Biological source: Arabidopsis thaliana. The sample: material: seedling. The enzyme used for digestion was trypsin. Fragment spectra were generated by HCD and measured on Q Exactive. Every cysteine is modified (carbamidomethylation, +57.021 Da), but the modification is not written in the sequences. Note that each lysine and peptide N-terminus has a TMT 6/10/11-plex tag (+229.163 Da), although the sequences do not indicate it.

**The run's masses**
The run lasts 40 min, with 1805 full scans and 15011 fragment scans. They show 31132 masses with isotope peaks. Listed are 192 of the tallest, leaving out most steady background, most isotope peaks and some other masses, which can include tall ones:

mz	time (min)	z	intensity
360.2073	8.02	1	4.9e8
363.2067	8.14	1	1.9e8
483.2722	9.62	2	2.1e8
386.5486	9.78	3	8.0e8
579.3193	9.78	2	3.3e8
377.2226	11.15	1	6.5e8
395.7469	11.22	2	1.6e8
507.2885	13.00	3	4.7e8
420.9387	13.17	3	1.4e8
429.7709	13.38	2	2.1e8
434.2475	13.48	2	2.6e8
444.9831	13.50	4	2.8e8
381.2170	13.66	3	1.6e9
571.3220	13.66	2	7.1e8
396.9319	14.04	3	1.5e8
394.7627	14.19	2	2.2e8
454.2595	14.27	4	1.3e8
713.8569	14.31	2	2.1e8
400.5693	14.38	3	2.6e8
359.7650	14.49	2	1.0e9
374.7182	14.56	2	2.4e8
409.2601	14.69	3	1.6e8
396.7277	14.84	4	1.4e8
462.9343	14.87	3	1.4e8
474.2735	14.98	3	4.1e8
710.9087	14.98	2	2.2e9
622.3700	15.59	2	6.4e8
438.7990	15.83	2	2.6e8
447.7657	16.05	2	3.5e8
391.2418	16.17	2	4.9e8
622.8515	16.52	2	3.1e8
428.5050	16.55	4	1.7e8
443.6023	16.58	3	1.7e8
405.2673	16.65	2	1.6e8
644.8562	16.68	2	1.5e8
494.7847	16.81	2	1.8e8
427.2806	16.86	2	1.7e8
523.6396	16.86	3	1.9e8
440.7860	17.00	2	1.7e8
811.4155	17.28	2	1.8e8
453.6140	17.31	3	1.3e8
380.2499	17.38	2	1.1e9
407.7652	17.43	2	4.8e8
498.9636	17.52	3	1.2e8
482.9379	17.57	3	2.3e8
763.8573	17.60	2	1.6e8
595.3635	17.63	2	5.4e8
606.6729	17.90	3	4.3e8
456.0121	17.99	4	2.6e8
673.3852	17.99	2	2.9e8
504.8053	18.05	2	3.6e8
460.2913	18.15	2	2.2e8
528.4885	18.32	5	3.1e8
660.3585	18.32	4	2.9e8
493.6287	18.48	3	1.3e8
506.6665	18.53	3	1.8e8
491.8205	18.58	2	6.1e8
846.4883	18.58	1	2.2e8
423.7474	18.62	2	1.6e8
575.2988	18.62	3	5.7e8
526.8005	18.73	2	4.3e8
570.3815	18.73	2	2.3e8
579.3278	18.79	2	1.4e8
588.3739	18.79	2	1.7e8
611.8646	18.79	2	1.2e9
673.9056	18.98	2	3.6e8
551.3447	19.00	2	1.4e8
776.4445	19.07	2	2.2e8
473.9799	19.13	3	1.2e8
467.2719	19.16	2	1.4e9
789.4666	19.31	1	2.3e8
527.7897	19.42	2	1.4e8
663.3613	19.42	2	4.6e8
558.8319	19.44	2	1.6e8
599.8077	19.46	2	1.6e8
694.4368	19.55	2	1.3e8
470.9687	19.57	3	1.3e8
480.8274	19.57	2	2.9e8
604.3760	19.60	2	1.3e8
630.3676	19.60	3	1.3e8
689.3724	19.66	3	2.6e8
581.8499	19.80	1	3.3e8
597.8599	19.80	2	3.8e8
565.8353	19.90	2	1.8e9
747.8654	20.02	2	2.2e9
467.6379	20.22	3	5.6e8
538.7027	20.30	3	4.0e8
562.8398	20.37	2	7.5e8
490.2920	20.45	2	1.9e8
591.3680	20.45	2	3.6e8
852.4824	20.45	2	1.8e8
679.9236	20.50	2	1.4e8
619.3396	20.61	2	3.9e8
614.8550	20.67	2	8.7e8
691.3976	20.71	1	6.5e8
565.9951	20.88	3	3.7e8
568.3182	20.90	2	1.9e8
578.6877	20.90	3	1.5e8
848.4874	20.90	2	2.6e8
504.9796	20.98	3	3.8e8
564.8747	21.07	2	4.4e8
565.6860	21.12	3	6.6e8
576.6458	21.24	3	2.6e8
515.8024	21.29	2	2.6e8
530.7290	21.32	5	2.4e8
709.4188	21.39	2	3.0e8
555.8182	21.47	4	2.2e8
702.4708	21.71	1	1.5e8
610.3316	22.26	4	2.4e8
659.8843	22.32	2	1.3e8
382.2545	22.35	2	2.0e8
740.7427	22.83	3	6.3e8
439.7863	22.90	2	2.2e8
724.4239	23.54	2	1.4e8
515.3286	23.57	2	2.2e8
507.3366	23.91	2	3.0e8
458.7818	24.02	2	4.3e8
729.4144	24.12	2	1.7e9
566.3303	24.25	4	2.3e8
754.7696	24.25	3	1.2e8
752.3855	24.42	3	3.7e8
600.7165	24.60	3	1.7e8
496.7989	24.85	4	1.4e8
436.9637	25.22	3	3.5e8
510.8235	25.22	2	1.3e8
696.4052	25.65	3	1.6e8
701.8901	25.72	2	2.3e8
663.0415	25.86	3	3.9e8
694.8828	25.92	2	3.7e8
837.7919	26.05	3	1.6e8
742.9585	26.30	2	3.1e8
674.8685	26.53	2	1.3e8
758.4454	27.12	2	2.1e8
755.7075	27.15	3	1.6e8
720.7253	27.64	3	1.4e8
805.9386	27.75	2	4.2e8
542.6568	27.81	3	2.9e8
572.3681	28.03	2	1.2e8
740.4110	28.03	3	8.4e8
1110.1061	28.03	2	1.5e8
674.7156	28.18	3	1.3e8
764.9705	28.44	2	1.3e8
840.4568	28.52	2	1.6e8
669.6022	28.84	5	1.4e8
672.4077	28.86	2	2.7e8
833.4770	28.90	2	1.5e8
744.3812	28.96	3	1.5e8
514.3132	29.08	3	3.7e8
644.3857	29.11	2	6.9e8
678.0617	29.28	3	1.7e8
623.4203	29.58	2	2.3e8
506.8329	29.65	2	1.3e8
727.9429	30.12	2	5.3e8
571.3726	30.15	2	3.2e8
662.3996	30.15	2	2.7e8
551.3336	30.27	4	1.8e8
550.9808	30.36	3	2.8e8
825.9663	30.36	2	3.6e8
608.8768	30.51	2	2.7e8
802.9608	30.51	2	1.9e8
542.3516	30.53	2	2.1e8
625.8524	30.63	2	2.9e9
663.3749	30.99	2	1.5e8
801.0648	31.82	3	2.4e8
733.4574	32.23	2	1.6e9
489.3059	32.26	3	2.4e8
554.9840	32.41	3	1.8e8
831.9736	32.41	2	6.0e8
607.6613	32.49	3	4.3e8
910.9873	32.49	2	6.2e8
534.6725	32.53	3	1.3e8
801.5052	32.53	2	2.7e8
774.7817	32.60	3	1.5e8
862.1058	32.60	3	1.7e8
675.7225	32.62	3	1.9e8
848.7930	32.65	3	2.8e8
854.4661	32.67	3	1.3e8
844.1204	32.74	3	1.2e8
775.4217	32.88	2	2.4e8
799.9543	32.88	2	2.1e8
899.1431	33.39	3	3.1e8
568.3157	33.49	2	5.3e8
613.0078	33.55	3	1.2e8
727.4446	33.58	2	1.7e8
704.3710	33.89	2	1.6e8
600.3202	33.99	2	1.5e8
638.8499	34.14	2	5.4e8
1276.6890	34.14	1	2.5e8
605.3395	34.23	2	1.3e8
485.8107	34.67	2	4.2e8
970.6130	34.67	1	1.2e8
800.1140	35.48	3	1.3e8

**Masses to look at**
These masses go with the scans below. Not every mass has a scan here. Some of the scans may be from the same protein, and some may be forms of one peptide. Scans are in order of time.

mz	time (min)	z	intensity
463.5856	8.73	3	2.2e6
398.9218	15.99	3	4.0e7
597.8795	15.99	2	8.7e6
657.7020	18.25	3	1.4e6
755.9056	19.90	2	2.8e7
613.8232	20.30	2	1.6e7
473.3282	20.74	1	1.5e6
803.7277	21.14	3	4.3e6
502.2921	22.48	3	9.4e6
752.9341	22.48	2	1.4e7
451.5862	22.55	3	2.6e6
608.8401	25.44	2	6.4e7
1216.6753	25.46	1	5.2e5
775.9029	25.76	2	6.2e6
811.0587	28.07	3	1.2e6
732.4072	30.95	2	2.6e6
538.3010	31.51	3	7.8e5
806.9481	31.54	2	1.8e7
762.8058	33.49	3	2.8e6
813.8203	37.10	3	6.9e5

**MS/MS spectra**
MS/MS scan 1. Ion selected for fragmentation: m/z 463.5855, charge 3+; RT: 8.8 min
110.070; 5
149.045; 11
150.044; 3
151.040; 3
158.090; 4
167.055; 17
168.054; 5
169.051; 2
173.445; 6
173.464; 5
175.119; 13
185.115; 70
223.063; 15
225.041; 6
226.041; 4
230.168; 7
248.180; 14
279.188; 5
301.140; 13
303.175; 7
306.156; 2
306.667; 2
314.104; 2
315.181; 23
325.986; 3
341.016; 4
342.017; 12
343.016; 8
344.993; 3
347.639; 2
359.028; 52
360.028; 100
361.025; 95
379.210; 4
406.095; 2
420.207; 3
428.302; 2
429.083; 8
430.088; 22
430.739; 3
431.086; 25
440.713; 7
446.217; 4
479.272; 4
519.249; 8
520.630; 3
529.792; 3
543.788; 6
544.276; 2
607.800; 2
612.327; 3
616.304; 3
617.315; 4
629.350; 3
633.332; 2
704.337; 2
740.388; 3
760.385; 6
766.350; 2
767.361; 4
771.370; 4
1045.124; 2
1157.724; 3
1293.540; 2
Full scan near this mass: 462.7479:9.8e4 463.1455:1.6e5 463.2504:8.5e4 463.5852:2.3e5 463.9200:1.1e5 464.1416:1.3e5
First choice: RQDQISEQR 90%
Peak assignments: 158.090 [y1-NH3+], 175.119 [y1+], 230.168 [tag ion], 303.175 [y2+], 306.667 [b3-NH3++], 315.181 [b3++], 379.210 [b4++], 479.272 [b6++], 519.249 [y4+], 543.788 [b7++], 612.327 [b3-NH3+], 629.350 [b3+], 740.388 [b4-NH3+], 760.385 [y6+]

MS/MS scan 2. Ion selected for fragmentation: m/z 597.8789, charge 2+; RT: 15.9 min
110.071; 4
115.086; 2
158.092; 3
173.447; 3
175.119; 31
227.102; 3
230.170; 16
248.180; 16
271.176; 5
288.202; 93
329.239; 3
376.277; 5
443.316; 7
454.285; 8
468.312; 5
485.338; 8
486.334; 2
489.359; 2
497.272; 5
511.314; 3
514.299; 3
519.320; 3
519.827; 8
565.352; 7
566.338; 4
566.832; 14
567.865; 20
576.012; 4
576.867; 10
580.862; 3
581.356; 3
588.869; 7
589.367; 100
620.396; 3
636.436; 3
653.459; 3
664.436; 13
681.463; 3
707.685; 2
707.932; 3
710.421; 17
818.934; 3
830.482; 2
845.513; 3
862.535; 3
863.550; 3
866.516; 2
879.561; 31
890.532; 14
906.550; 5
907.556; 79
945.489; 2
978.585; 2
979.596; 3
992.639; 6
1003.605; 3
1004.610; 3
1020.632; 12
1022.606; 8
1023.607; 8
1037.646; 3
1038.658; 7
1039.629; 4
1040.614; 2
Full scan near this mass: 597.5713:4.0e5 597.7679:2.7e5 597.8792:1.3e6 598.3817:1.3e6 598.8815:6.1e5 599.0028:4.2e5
First choice: VRPVPEIR 95%
Peak assignments: 158.092 [y1-NH3+], 175.119 [y1+], 227.102 [internal PE], 230.170 [tag ion], 271.176 [y2-NH3+], 288.202 [y2+], 329.239 [b1+], 454.285 [b6++], 468.312 [b2-NH3+], 485.338 [b2+], 497.272 [y4-NH3+], 514.299 [y4+], 588.869 [parent-H2O++], 589.367 [parent-NH3++], 664.436 [b4-NH3+], 681.463 [b4+], 710.421 [y6+], 866.516 [y7+], 879.561 [a6+], 890.532 [b6-NH3+], 907.556 [b6+], 992.639 [a7+], 1003.605 [b7-NH3+], 1004.610 [b7-NH3+ 13C], 1020.632 [b7+]

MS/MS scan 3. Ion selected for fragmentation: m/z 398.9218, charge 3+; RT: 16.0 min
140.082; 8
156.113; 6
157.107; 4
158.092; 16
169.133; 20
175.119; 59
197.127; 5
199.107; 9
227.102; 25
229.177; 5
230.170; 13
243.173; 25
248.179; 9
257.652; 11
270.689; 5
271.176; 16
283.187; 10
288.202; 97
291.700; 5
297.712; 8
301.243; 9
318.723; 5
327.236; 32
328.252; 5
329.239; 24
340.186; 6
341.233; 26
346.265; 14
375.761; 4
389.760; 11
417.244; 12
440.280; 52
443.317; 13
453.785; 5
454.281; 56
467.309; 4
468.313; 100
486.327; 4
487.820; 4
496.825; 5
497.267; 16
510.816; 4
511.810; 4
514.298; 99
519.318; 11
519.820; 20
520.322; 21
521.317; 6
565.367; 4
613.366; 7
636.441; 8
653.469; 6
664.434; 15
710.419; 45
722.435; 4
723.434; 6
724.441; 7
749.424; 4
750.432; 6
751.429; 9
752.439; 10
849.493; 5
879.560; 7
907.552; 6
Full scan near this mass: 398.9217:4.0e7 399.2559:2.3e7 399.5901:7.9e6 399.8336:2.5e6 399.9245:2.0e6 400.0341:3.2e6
The same neutral mass as scan 2, in a different charge state and at about the same time. Shared peaks include that scan's b1+, b6+, b6++, y1+, y2+, y4+ and y6+.
First choice: VRPVPEIR 99%
Peak assignments: 157.107 [y1-H2O+], 158.092 [y1-NH3+], 169.133 [internal PV-CO], 175.119 [y1+], 197.127 [internal PV], 199.107 [internal PE-CO], 227.102 [internal PE], 230.170 [tag ion], 243.173 [b2++], 257.652 [y4++], 271.176 [y2-NH3+], 283.187 [b3-NH3++], 288.202 [y2+], 291.700 [b3++], 301.243 [a1+], 329.239 [b1+], 340.186 [internal PEI], 341.233 [b4++], 389.760 [b5++], 417.244 [y3+], 454.281 [b6++], 468.313 [b2-NH3+], 497.267 [y4-NH3+], 514.298 [y4+], 565.367 [b3-NH3+], 613.366 [y5+], 664.434 [b4-NH3+], 710.419 [y6+], 849.493 [y7-NH3+], 879.560 [a6+], 907.552 [b6+]

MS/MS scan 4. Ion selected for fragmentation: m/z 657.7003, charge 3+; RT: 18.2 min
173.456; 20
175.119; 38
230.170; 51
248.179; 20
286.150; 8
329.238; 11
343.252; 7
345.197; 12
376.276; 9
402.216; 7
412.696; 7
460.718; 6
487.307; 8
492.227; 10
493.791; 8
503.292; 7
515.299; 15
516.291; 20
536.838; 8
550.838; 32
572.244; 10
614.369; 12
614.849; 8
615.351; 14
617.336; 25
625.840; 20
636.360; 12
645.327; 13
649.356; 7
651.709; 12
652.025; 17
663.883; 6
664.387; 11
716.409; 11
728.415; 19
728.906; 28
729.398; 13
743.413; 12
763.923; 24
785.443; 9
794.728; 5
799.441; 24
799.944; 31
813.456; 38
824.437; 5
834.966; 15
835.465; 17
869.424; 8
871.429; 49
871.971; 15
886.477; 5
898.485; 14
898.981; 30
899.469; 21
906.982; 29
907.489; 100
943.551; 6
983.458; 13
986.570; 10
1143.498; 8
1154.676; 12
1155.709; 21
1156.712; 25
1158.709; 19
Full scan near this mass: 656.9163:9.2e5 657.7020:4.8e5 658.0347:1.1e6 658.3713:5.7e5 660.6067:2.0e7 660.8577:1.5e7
First choice: DGIVEKPEEAAAQR 99%
Peak assignments: 175.119 [y1+], 230.170 [tag ion], 286.150 [y2-NH3+], 345.197 [b1+], 402.216 [b2+], 487.307 [a3+], 515.299 [b3+], 516.291 [y5+], 550.838 [b6++], 614.369 [b4+], 614.849 [y9++], 645.327 [y6+], 651.709 [parent-H2O+++], 652.025 [parent-NH3+++], 663.883 [b8++], 728.415 [b9++], 728.906 [y11++], 743.413 [b5+], 763.923 [b10++], 785.443 [y12++], 799.441 [b11++], 799.944 [b11++ 13C], 834.966 [b12++], 835.465 [b12++ 13C], 871.429 [y8+], 898.981 [b13++]

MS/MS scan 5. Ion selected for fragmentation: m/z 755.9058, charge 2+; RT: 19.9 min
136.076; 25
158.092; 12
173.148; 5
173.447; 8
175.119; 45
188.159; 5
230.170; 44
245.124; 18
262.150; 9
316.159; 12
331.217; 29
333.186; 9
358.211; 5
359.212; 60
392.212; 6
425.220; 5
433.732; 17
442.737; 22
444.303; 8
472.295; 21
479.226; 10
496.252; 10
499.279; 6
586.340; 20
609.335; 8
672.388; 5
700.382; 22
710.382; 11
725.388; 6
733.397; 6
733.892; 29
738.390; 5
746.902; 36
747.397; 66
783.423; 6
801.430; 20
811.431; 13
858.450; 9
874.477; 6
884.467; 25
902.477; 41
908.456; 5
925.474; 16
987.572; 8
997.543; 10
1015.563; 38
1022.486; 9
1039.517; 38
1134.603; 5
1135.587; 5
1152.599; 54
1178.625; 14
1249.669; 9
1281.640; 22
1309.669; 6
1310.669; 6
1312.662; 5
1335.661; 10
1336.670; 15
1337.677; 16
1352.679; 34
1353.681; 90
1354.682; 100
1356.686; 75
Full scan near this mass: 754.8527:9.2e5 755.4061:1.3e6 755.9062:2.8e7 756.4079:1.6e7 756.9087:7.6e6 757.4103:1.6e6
First choice: ELNNTTLYASR 99%
Peak assignments: 136.076 [immonium Y], 158.092 [y1-NH3+], 175.119 [y1+], 230.170 [tag ion], 245.124 [y2-NH3+], 262.150 [y2+], 316.159 [y3-NH3+], 331.217 [a1+], 333.186 [y3+], 359.212 [b1+], 444.303 [a2+], 472.295 [b2+], 479.226 [y4-NH3+], 496.252 [y4+], 586.340 [b3+], 609.335 [y5+], 672.388 [a4+], 700.382 [b4+], 710.382 [y6+], 746.902 [parent-H2O++], 747.397 [parent-NH3++], 783.423 [b5-H2O+], 801.430 [b5+], 811.431 [y7+], 874.477 [a6+], 884.467 [b6-H2O+], 902.477 [b6+], 925.474 [y8+], 987.572 [a7+], 997.543 [b7-H2O+], 1015.563 [b7+], 1022.486 [y9-NH3+], 1039.517 [y9+], 1152.599 [y10+], 1178.625 [b8+], 1249.669 [b9+]

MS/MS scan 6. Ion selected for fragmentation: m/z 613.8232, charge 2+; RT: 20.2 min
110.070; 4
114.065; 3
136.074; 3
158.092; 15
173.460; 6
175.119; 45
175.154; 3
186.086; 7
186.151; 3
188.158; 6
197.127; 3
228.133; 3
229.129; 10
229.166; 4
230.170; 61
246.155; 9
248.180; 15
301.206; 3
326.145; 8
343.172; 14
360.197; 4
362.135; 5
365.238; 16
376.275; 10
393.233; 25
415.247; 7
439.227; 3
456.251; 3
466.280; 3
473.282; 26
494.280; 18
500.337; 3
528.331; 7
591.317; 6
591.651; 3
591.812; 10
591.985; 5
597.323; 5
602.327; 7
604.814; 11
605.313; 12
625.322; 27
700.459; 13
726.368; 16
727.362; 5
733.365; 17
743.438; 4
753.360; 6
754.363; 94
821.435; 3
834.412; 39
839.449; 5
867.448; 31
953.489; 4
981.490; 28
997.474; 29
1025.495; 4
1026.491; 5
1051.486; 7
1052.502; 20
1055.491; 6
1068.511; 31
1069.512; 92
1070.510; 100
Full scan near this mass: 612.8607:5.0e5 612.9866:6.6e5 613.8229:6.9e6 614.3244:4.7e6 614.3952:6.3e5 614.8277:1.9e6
First choice: YTMEINAR 99%
Peak assignments: 136.074 [immonium Y], 158.092 [y1-NH3+], 175.119 [y1+], 186.086 [internal NA], 228.133 [internal IN], 229.129 [y2-NH3+], 230.170 [tag ion], 246.155 [y2+], 343.172 [y3-NH3+], 360.197 [y3+], 362.135 [internal TME], 365.238 [a1+], 393.233 [b1+], 456.251 [y4-NH3+], 473.282 [y4+], 494.280 [b2+], 597.323 [a3+], 602.327 [y5+], 604.814 [parent-H2O++], 605.313 [parent-NH3++], 625.322 [b3+], 726.368 [a4+], 733.365 [y6+], 754.363 [b4+], 834.412 [y7+], 839.449 [a5+], 867.448 [b5+], 953.489 [a6+], 981.490 [b6+]

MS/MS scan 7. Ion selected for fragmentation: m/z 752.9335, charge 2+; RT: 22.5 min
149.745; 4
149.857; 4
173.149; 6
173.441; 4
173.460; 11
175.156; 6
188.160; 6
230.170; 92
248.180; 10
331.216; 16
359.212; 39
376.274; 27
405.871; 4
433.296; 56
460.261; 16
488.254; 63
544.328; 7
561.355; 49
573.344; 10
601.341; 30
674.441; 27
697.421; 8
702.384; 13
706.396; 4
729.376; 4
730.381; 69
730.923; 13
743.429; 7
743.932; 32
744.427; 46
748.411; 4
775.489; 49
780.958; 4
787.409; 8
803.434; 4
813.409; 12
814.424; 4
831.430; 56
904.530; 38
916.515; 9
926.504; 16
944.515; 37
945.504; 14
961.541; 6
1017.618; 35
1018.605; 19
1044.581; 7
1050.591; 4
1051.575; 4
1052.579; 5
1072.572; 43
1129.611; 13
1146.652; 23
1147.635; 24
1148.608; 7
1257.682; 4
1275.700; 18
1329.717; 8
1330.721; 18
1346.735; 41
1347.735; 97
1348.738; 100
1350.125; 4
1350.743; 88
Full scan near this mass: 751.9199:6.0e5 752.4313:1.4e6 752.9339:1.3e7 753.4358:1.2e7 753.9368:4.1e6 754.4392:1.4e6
First choice: EELETLQGK 99%
Peak assignments: 230.170 [tag ion], 331.216 [a1+], 359.212 [b1+], 376.274 [y1+], 433.296 [y2+], 460.261 [a2+], 488.254 [b2+], 544.328 [y3-NH3+], 561.355 [y3+], 573.344 [a3+], 601.341 [b3+], 674.441 [y4+], 702.384 [a4+], 730.381 [b4+], 743.932 [parent-H2O++], 744.427 [parent-NH3++], 775.489 [y5+], 803.434 [a5+], 813.409 [b5-H2O+], 831.430 [b5+], 904.530 [y6+], 916.515 [a6+], 926.504 [b6-H2O+], 944.515 [b6+], 1017.618 [y7+], 1044.581 [a7+], 1072.572 [b7+], 1146.652 [y8+]

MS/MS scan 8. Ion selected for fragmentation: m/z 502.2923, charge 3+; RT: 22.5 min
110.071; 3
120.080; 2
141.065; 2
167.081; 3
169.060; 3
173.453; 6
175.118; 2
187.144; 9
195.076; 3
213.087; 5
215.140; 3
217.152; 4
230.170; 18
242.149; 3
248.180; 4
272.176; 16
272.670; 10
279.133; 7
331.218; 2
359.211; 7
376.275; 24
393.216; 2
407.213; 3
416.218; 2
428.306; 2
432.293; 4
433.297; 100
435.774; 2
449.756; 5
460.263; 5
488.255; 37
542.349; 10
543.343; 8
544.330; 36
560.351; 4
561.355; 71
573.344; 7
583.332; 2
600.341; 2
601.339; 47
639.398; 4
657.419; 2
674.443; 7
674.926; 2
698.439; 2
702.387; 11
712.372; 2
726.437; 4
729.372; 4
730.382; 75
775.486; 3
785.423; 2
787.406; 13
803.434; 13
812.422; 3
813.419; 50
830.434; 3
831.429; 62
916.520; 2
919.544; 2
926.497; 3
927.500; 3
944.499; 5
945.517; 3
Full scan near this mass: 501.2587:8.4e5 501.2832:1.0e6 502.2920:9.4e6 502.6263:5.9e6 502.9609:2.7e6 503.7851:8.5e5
Same neutral mass as scan 7, in a different charge state and at about the same time. Shared peaks include that scan's b3+, b4+, b5+, y1+, y2+, y3+, y4+ and y5+.
First choice: EELETLQGK 99%
Peak assignments: 187.144 [internal TL-CO], 215.140 [internal TL], 217.152 [y2++], 230.170 [tag ion], 242.149 [internal LQ], 272.670 [y3-NH3++], 331.218 [a1+], 359.211 [b1+], 376.275 [y1+], 433.297 [y2+], 460.263 [a2+], 488.255 [b2+], 543.343 [y3-H2O+], 544.330 [y3-NH3+], 561.355 [y3+], 573.344 [a3+], 583.332 [b3-H2O+], 601.339 [b3+], 657.419 [y4-NH3+], 674.443 [y4+], 702.387 [a4+], 712.372 [b4-H2O+], 730.382 [b4+], 775.486 [y5+], 803.434 [a5+], 813.419 [b5-H2O+], 831.429 [b5+], 926.497 [b6-H2O+], 927.500 [b6-H2O+ 13C]

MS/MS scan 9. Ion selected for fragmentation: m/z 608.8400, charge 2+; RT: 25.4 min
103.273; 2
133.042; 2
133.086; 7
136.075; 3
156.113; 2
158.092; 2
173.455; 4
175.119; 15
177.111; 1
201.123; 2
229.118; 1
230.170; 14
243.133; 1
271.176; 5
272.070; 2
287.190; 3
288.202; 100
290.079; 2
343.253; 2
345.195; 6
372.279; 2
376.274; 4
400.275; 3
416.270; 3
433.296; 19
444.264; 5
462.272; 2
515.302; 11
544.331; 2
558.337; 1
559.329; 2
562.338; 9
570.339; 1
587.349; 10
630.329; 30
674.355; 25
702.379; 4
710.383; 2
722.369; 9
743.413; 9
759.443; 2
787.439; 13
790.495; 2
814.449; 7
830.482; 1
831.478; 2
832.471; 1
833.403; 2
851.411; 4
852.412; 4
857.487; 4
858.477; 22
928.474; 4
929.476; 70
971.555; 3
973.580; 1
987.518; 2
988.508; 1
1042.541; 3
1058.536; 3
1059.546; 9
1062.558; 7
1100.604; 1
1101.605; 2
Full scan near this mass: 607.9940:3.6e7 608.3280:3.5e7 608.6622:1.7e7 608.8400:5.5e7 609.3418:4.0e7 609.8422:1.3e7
First choice: GLDDIADIR 99%
Peak assignments: 158.092 [y1-NH3+], 175.119 [y1+], 201.123 [internal LD-CO], 229.118 [internal LD], 230.170 [tag ion], 271.176 [y2-NH3+], 287.190 [b1+], 288.202 [y2+], 372.279 [a2+], 400.275 [b2+], 515.302 [b3+], 587.349 [y5+], 630.329 [b4+], 702.379 [y6+], 743.413 [b5+], 814.449 [b6+], 929.476 [b7+]

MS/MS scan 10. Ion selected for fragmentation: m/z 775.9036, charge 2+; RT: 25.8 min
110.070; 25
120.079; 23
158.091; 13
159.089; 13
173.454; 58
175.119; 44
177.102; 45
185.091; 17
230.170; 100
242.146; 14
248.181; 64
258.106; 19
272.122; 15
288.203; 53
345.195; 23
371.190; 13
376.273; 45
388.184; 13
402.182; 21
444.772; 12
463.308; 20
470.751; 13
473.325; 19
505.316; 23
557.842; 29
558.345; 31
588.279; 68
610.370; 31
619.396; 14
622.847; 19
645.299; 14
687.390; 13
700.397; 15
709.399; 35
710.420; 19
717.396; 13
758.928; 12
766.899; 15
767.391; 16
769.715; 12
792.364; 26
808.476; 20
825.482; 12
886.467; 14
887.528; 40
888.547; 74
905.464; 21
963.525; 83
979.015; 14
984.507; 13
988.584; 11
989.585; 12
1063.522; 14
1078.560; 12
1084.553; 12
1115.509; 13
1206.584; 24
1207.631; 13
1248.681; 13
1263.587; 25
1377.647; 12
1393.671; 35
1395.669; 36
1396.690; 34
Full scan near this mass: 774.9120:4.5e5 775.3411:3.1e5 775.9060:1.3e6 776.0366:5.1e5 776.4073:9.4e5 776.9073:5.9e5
First choice: DQN(+0.98)GFISAAELR 99%
Peak assignments: 120.079 [immonium F], 158.091 [y1-NH3+], 175.119 [y1+], 230.170 [tag ion], 272.122 [internal AAE], 288.203 [y2+], 345.195 [b1+], 588.279 [b3+], 645.299 [b4+], 766.899 [parent-H2O++], 767.391 [parent-NH3++], 792.364 [b5+], 905.464 [b6+], 963.525 [y9+], 1063.522 [b8+], 1078.560 [y10+], 1263.587 [b10+]

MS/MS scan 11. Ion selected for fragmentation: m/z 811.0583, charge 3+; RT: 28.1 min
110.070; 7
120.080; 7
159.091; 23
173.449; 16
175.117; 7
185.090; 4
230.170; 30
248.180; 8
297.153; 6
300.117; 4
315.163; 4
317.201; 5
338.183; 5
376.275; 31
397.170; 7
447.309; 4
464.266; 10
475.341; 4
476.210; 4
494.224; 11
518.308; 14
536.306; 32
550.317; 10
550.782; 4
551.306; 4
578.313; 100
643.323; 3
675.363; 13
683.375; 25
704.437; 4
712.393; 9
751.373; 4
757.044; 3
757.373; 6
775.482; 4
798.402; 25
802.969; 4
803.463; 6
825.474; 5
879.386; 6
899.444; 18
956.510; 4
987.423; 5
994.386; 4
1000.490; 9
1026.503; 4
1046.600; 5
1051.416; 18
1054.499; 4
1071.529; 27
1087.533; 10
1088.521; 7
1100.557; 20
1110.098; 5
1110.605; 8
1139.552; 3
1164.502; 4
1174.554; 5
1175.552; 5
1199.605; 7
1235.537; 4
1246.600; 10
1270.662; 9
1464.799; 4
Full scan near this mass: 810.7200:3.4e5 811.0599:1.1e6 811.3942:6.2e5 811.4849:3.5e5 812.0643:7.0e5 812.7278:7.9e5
First choice: SFNPPPSDWSSTTDFCK 99%
Peak assignments: 120.080 [immonium F], 159.091 [immonium W], 185.090 [internal PS], 230.170 [tag ion], 300.117 [internal PSD], 317.201 [b1+], 376.275 [y1+], 397.170 [internal PPSD], 464.266 [b2+], 494.224 [internal PPPSD], 536.306 [y2+], 550.317 [a3+], 578.313 [b3+], 675.363 [b4+], 683.375 [y3+], 798.402 [y4+], 899.444 [y5+], 956.510 [b7+], 1000.490 [y6+], 1054.499 [b8-NH3+], 1071.529 [b8+], 1087.533 [y7+], 1174.554 [y8+], 1175.552 [y8+ 13C]

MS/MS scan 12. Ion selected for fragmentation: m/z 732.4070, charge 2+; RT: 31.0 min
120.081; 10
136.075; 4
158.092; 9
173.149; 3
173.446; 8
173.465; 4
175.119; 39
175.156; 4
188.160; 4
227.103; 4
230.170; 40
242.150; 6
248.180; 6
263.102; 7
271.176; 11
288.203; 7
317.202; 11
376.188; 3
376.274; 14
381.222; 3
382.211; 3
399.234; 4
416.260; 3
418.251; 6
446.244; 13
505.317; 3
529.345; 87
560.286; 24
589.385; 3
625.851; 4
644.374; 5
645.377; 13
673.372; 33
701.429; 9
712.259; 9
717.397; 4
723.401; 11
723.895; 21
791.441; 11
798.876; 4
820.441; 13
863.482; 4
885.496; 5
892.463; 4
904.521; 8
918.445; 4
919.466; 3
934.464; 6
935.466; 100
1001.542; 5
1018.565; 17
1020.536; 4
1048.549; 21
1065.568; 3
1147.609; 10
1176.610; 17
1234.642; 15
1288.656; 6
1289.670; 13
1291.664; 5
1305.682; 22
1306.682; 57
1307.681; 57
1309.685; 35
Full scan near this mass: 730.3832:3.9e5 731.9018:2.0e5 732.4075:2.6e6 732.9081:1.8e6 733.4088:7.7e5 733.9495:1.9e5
First choice: SENLFDLQLR 99%
Peak assignments: 120.081 [immonium F], 158.092 [y1-NH3+], 175.119 [y1+], 230.170 [tag ion], 242.150 [internal LQ], 263.102 [internal FD], 271.176 [y2-NH3+], 288.203 [y2+], 317.202 [b1+], 376.188 [internal LFD], 399.234 [y3-NH3+], 416.260 [y3+], 418.251 [a2+], 446.244 [b2+], 529.345 [y4+], 560.286 [b3+], 644.374 [y5+], 645.377 [a4+], 673.372 [b4+], 723.401 [parent-H2O++], 723.895 [parent-NH3++], 791.441 [y6+], 820.441 [b5+], 904.521 [y7+], 918.445 [b6-NH3+], 935.466 [b6+], 1001.542 [y8-NH3+], 1018.565 [y8+], 1048.549 [b7+], 1147.609 [y9+], 1176.610 [b8+]

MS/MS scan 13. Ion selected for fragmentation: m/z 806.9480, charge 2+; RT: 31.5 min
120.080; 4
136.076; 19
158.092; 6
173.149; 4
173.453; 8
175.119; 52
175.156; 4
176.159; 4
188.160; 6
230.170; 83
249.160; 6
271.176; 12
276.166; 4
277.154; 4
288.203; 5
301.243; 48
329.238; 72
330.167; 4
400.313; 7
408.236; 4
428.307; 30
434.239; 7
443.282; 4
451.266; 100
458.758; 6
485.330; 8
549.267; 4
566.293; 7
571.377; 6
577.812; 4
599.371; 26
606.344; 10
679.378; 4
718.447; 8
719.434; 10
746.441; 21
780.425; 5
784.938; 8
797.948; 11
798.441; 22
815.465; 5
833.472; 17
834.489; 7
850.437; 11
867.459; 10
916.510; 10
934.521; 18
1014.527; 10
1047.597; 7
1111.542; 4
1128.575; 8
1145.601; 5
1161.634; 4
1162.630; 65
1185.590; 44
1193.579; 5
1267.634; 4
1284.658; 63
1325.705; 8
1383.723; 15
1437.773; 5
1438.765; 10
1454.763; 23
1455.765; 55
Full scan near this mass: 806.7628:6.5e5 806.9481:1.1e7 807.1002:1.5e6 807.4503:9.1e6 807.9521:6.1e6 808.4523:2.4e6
First choice: VVGNFSTLDYLR 99%
Peak assignments: 120.080 [immonium F], 136.076 [immonium Y], 158.092 [y1-NH3+], 175.119 [y1+], 230.170 [tag ion], 249.160 [internal YL-CO], 271.176 [y2-NH3+], 277.154 [internal YL], 288.203 [y2+], 301.243 [a1+], 329.238 [b1+], 330.167 [internal TLD], 400.313 [a2+], 428.307 [b2+], 451.266 [y3+], 485.330 [b3+], 549.267 [y4-NH3+], 566.293 [y4+], 571.377 [a4+], 599.371 [b4+], 679.378 [y5+], 718.447 [a5+], 746.441 [b5+], 780.425 [y6+], 797.948 [parent-H2O++], 798.441 [parent-NH3++], 815.465 [b6-H2O+], 833.472 [b6+], 850.437 [y7-NH3+], 867.459 [y7+], 916.510 [b7-H2O+], 934.521 [b7+], 1014.527 [y8+], 1047.597 [b8+], 1111.542 [y9-NH3+], 1128.575 [y9+], 1145.601 [b9-NH3+], 1162.630 [b9+], 1185.590 [y10+], 1267.634 [y11-NH3+], 1284.658 [y11+], 1325.705 [b10+], 1438.765 [b11+]

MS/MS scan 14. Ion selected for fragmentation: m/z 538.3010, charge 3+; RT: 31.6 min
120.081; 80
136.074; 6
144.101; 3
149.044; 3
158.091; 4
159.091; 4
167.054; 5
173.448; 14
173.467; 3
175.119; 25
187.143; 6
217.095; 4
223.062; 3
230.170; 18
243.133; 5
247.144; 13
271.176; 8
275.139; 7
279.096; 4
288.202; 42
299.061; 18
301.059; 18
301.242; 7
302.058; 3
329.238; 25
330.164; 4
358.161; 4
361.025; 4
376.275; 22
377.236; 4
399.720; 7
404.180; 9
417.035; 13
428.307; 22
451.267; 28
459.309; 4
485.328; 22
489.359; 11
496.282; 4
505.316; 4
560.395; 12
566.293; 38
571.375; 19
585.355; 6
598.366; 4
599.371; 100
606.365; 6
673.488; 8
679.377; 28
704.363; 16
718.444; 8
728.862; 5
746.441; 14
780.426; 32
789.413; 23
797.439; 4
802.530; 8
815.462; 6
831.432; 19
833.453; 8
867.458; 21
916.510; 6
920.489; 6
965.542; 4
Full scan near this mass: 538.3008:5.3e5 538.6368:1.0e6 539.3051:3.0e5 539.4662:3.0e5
Same neutral mass as scan 13, in a different charge state and at about the same time. The peaks in common include scan 13's b5+, y1+, y2+, y3+, y4+, y5+, y6+ and y7+.
First choice: VVGNFSTLDYLR 99%
Peak assignments: 120.081 [immonium F], 136.074 [immonium Y], 158.091 [y1-NH3+], 175.119 [y1+], 230.170 [tag ion], 271.176 [y2-NH3+], 275.139 [y4-NH3++], 279.096 [internal DY], 288.202 [y2+], 301.242 [a1+], 329.238 [b1+], 330.164 [internal TLD], 428.307 [b2+], 451.267 [y3+], 485.328 [b3+], 566.293 [y4+], 571.375 [a4+], 599.371 [b4+], 679.377 [y5+], 718.444 [a5+], 746.441 [b5+], 780.426 [y6+], 815.462 [b6-H2O+], 867.458 [y7+], 916.510 [b7-H2O+]

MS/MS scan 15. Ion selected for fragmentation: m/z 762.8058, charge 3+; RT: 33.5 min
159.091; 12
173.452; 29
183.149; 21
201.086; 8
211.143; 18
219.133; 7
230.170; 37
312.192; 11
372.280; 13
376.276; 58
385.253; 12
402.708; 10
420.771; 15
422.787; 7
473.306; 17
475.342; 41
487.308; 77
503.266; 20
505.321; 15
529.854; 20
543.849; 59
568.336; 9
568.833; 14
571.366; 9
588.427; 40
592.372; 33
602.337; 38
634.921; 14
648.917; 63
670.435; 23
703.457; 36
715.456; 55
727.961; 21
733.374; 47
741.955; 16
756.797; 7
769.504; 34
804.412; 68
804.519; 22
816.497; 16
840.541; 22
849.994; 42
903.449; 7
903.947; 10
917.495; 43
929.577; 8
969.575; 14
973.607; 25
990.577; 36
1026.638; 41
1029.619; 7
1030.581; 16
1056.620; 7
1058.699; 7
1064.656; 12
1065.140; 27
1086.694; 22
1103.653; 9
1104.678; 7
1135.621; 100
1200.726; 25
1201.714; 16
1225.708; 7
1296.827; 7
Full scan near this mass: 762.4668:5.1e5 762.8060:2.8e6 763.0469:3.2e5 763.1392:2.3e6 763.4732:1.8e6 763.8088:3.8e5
First choice: SGKIELPLWTDIVK 99%
Peak assignments: 159.091 [immonium W], 183.149 [internal LP-CO], 211.143 [internal LP], 230.170 [tag ion], 376.276 [y1+], 422.787 [b4++], 475.342 [y2+], 487.308 [b5++], 543.849 [b6++], 588.427 [y3+], 592.372 [b7++], 648.917 [b8++], 703.457 [y4+], 741.955 [b9++], 756.797 [parent-H2O+++], 849.994 [b11++], 973.607 [b5+], 990.577 [y6+], 1058.699 [a6+], 1086.694 [b6+], 1103.653 [y7+], 1200.726 [y8+], 1296.827 [b8+]

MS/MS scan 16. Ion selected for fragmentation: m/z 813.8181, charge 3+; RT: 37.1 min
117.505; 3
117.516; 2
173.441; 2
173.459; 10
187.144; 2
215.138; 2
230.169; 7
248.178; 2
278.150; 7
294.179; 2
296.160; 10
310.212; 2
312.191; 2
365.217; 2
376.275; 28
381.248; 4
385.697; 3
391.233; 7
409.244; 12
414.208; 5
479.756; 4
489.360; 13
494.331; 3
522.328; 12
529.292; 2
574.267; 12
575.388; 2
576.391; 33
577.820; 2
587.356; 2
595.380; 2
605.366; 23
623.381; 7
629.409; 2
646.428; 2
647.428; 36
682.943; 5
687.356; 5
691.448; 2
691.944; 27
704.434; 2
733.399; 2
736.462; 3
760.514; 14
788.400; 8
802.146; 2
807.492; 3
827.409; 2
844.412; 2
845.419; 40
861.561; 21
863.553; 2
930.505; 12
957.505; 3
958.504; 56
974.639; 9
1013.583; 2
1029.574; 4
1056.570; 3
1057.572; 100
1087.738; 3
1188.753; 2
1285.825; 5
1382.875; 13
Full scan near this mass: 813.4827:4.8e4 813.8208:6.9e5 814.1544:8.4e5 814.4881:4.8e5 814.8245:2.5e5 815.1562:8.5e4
First choice: DNDLTGIVPPTLLTLASLK 99%
Peak assignments: 187.144 [internal LT-CO], 215.138 [internal LT], 230.169 [tag ion], 278.150 [internal PPT-H2O], 294.179 [internal VPP], 296.160 [internal PPT], 310.212 [internal IVP], 312.191 [internal PTL], 376.275 [y1+], 409.244 [internal PPTL], 489.360 [y2+], 522.328 [internal PPTLL], 574.267 [b3+], 576.391 [y3+], 647.428 [y4+], 682.943 [y11-H2O++], 687.356 [b4+], 691.944 [y11++], 760.514 [y5+], 788.400 [b5+], 827.409 [b6-H2O+], 845.419 [b6+], 861.561 [y6+], 930.505 [a7+], 958.504 [b7+], 974.639 [y7+], 1029.574 [a8+], 1057.572 [b8+], 1087.738 [y8+], 1285.825 [y10+], 1382.875 [y11+]

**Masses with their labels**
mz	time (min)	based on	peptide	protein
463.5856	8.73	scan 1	RQDQISEQR	RH21
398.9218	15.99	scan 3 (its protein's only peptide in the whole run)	VRPVPEIR	At4g17560 (rests on one peptide)
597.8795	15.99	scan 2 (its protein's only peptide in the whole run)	VRPVPEIR	At4g17560 (rests on one peptide)
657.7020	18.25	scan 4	DGIVEKPEEAAAQR	RH21
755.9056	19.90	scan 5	ELNNTTLYASR	LOX2
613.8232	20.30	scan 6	YTMEINAR	LOX2
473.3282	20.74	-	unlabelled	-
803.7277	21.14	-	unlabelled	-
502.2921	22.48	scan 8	EELETLQGK	LOX2
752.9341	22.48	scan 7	EELETLQGK	LOX2
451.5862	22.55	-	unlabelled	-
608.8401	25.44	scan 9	GLDDIADIR	LOX2
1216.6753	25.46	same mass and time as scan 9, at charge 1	GLDDIADIR	LOX2
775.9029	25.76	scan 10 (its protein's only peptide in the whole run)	DQN(+0.98)GFISAAELR	CAM1 (or a close relative) (rests on one peptide)
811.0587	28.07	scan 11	SFNPPPSDWSSTTDFCK	TMK4
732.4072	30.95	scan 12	SENLFDLQLR	TMK4
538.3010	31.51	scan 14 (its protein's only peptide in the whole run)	VVGNFSTLDYLR	hypothetical protein (A0A7G2EYR3) (rests on one peptide)
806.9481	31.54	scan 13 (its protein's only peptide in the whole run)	VVGNFSTLDYLR	hypothetical protein (A0A7G2EYR3) (rests on one peptide)
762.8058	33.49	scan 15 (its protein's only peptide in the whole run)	SGKIELPLWTDIVK	RPS19B (or a close relative) (rests on one peptide)
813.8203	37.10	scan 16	DNDLTGIVPPTLLTLASLK	TMK4

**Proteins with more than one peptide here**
- Scans 1 and 4: 2 peptides of DEAD-box ATP-dependent RNA helicase 21 (RH21, P93008). These scans cover residues 41-49 and 246-259 of its 733 residues.
- Scans 5, 6, 7, 8 and 9: 4 peptides of Lipoxygenase 2, chloroplastic (LOX2, P38418). These scans cover residues 94-102, 218-226, 479-489 and 589-596 of its 896 residues.
- Scans 11, 12 and 16: 3 peptides of Receptor-like kinase TMK4 (TMK4, Q9LK43). These scans cover residues 36-52 and 252-280 of its 928 residues.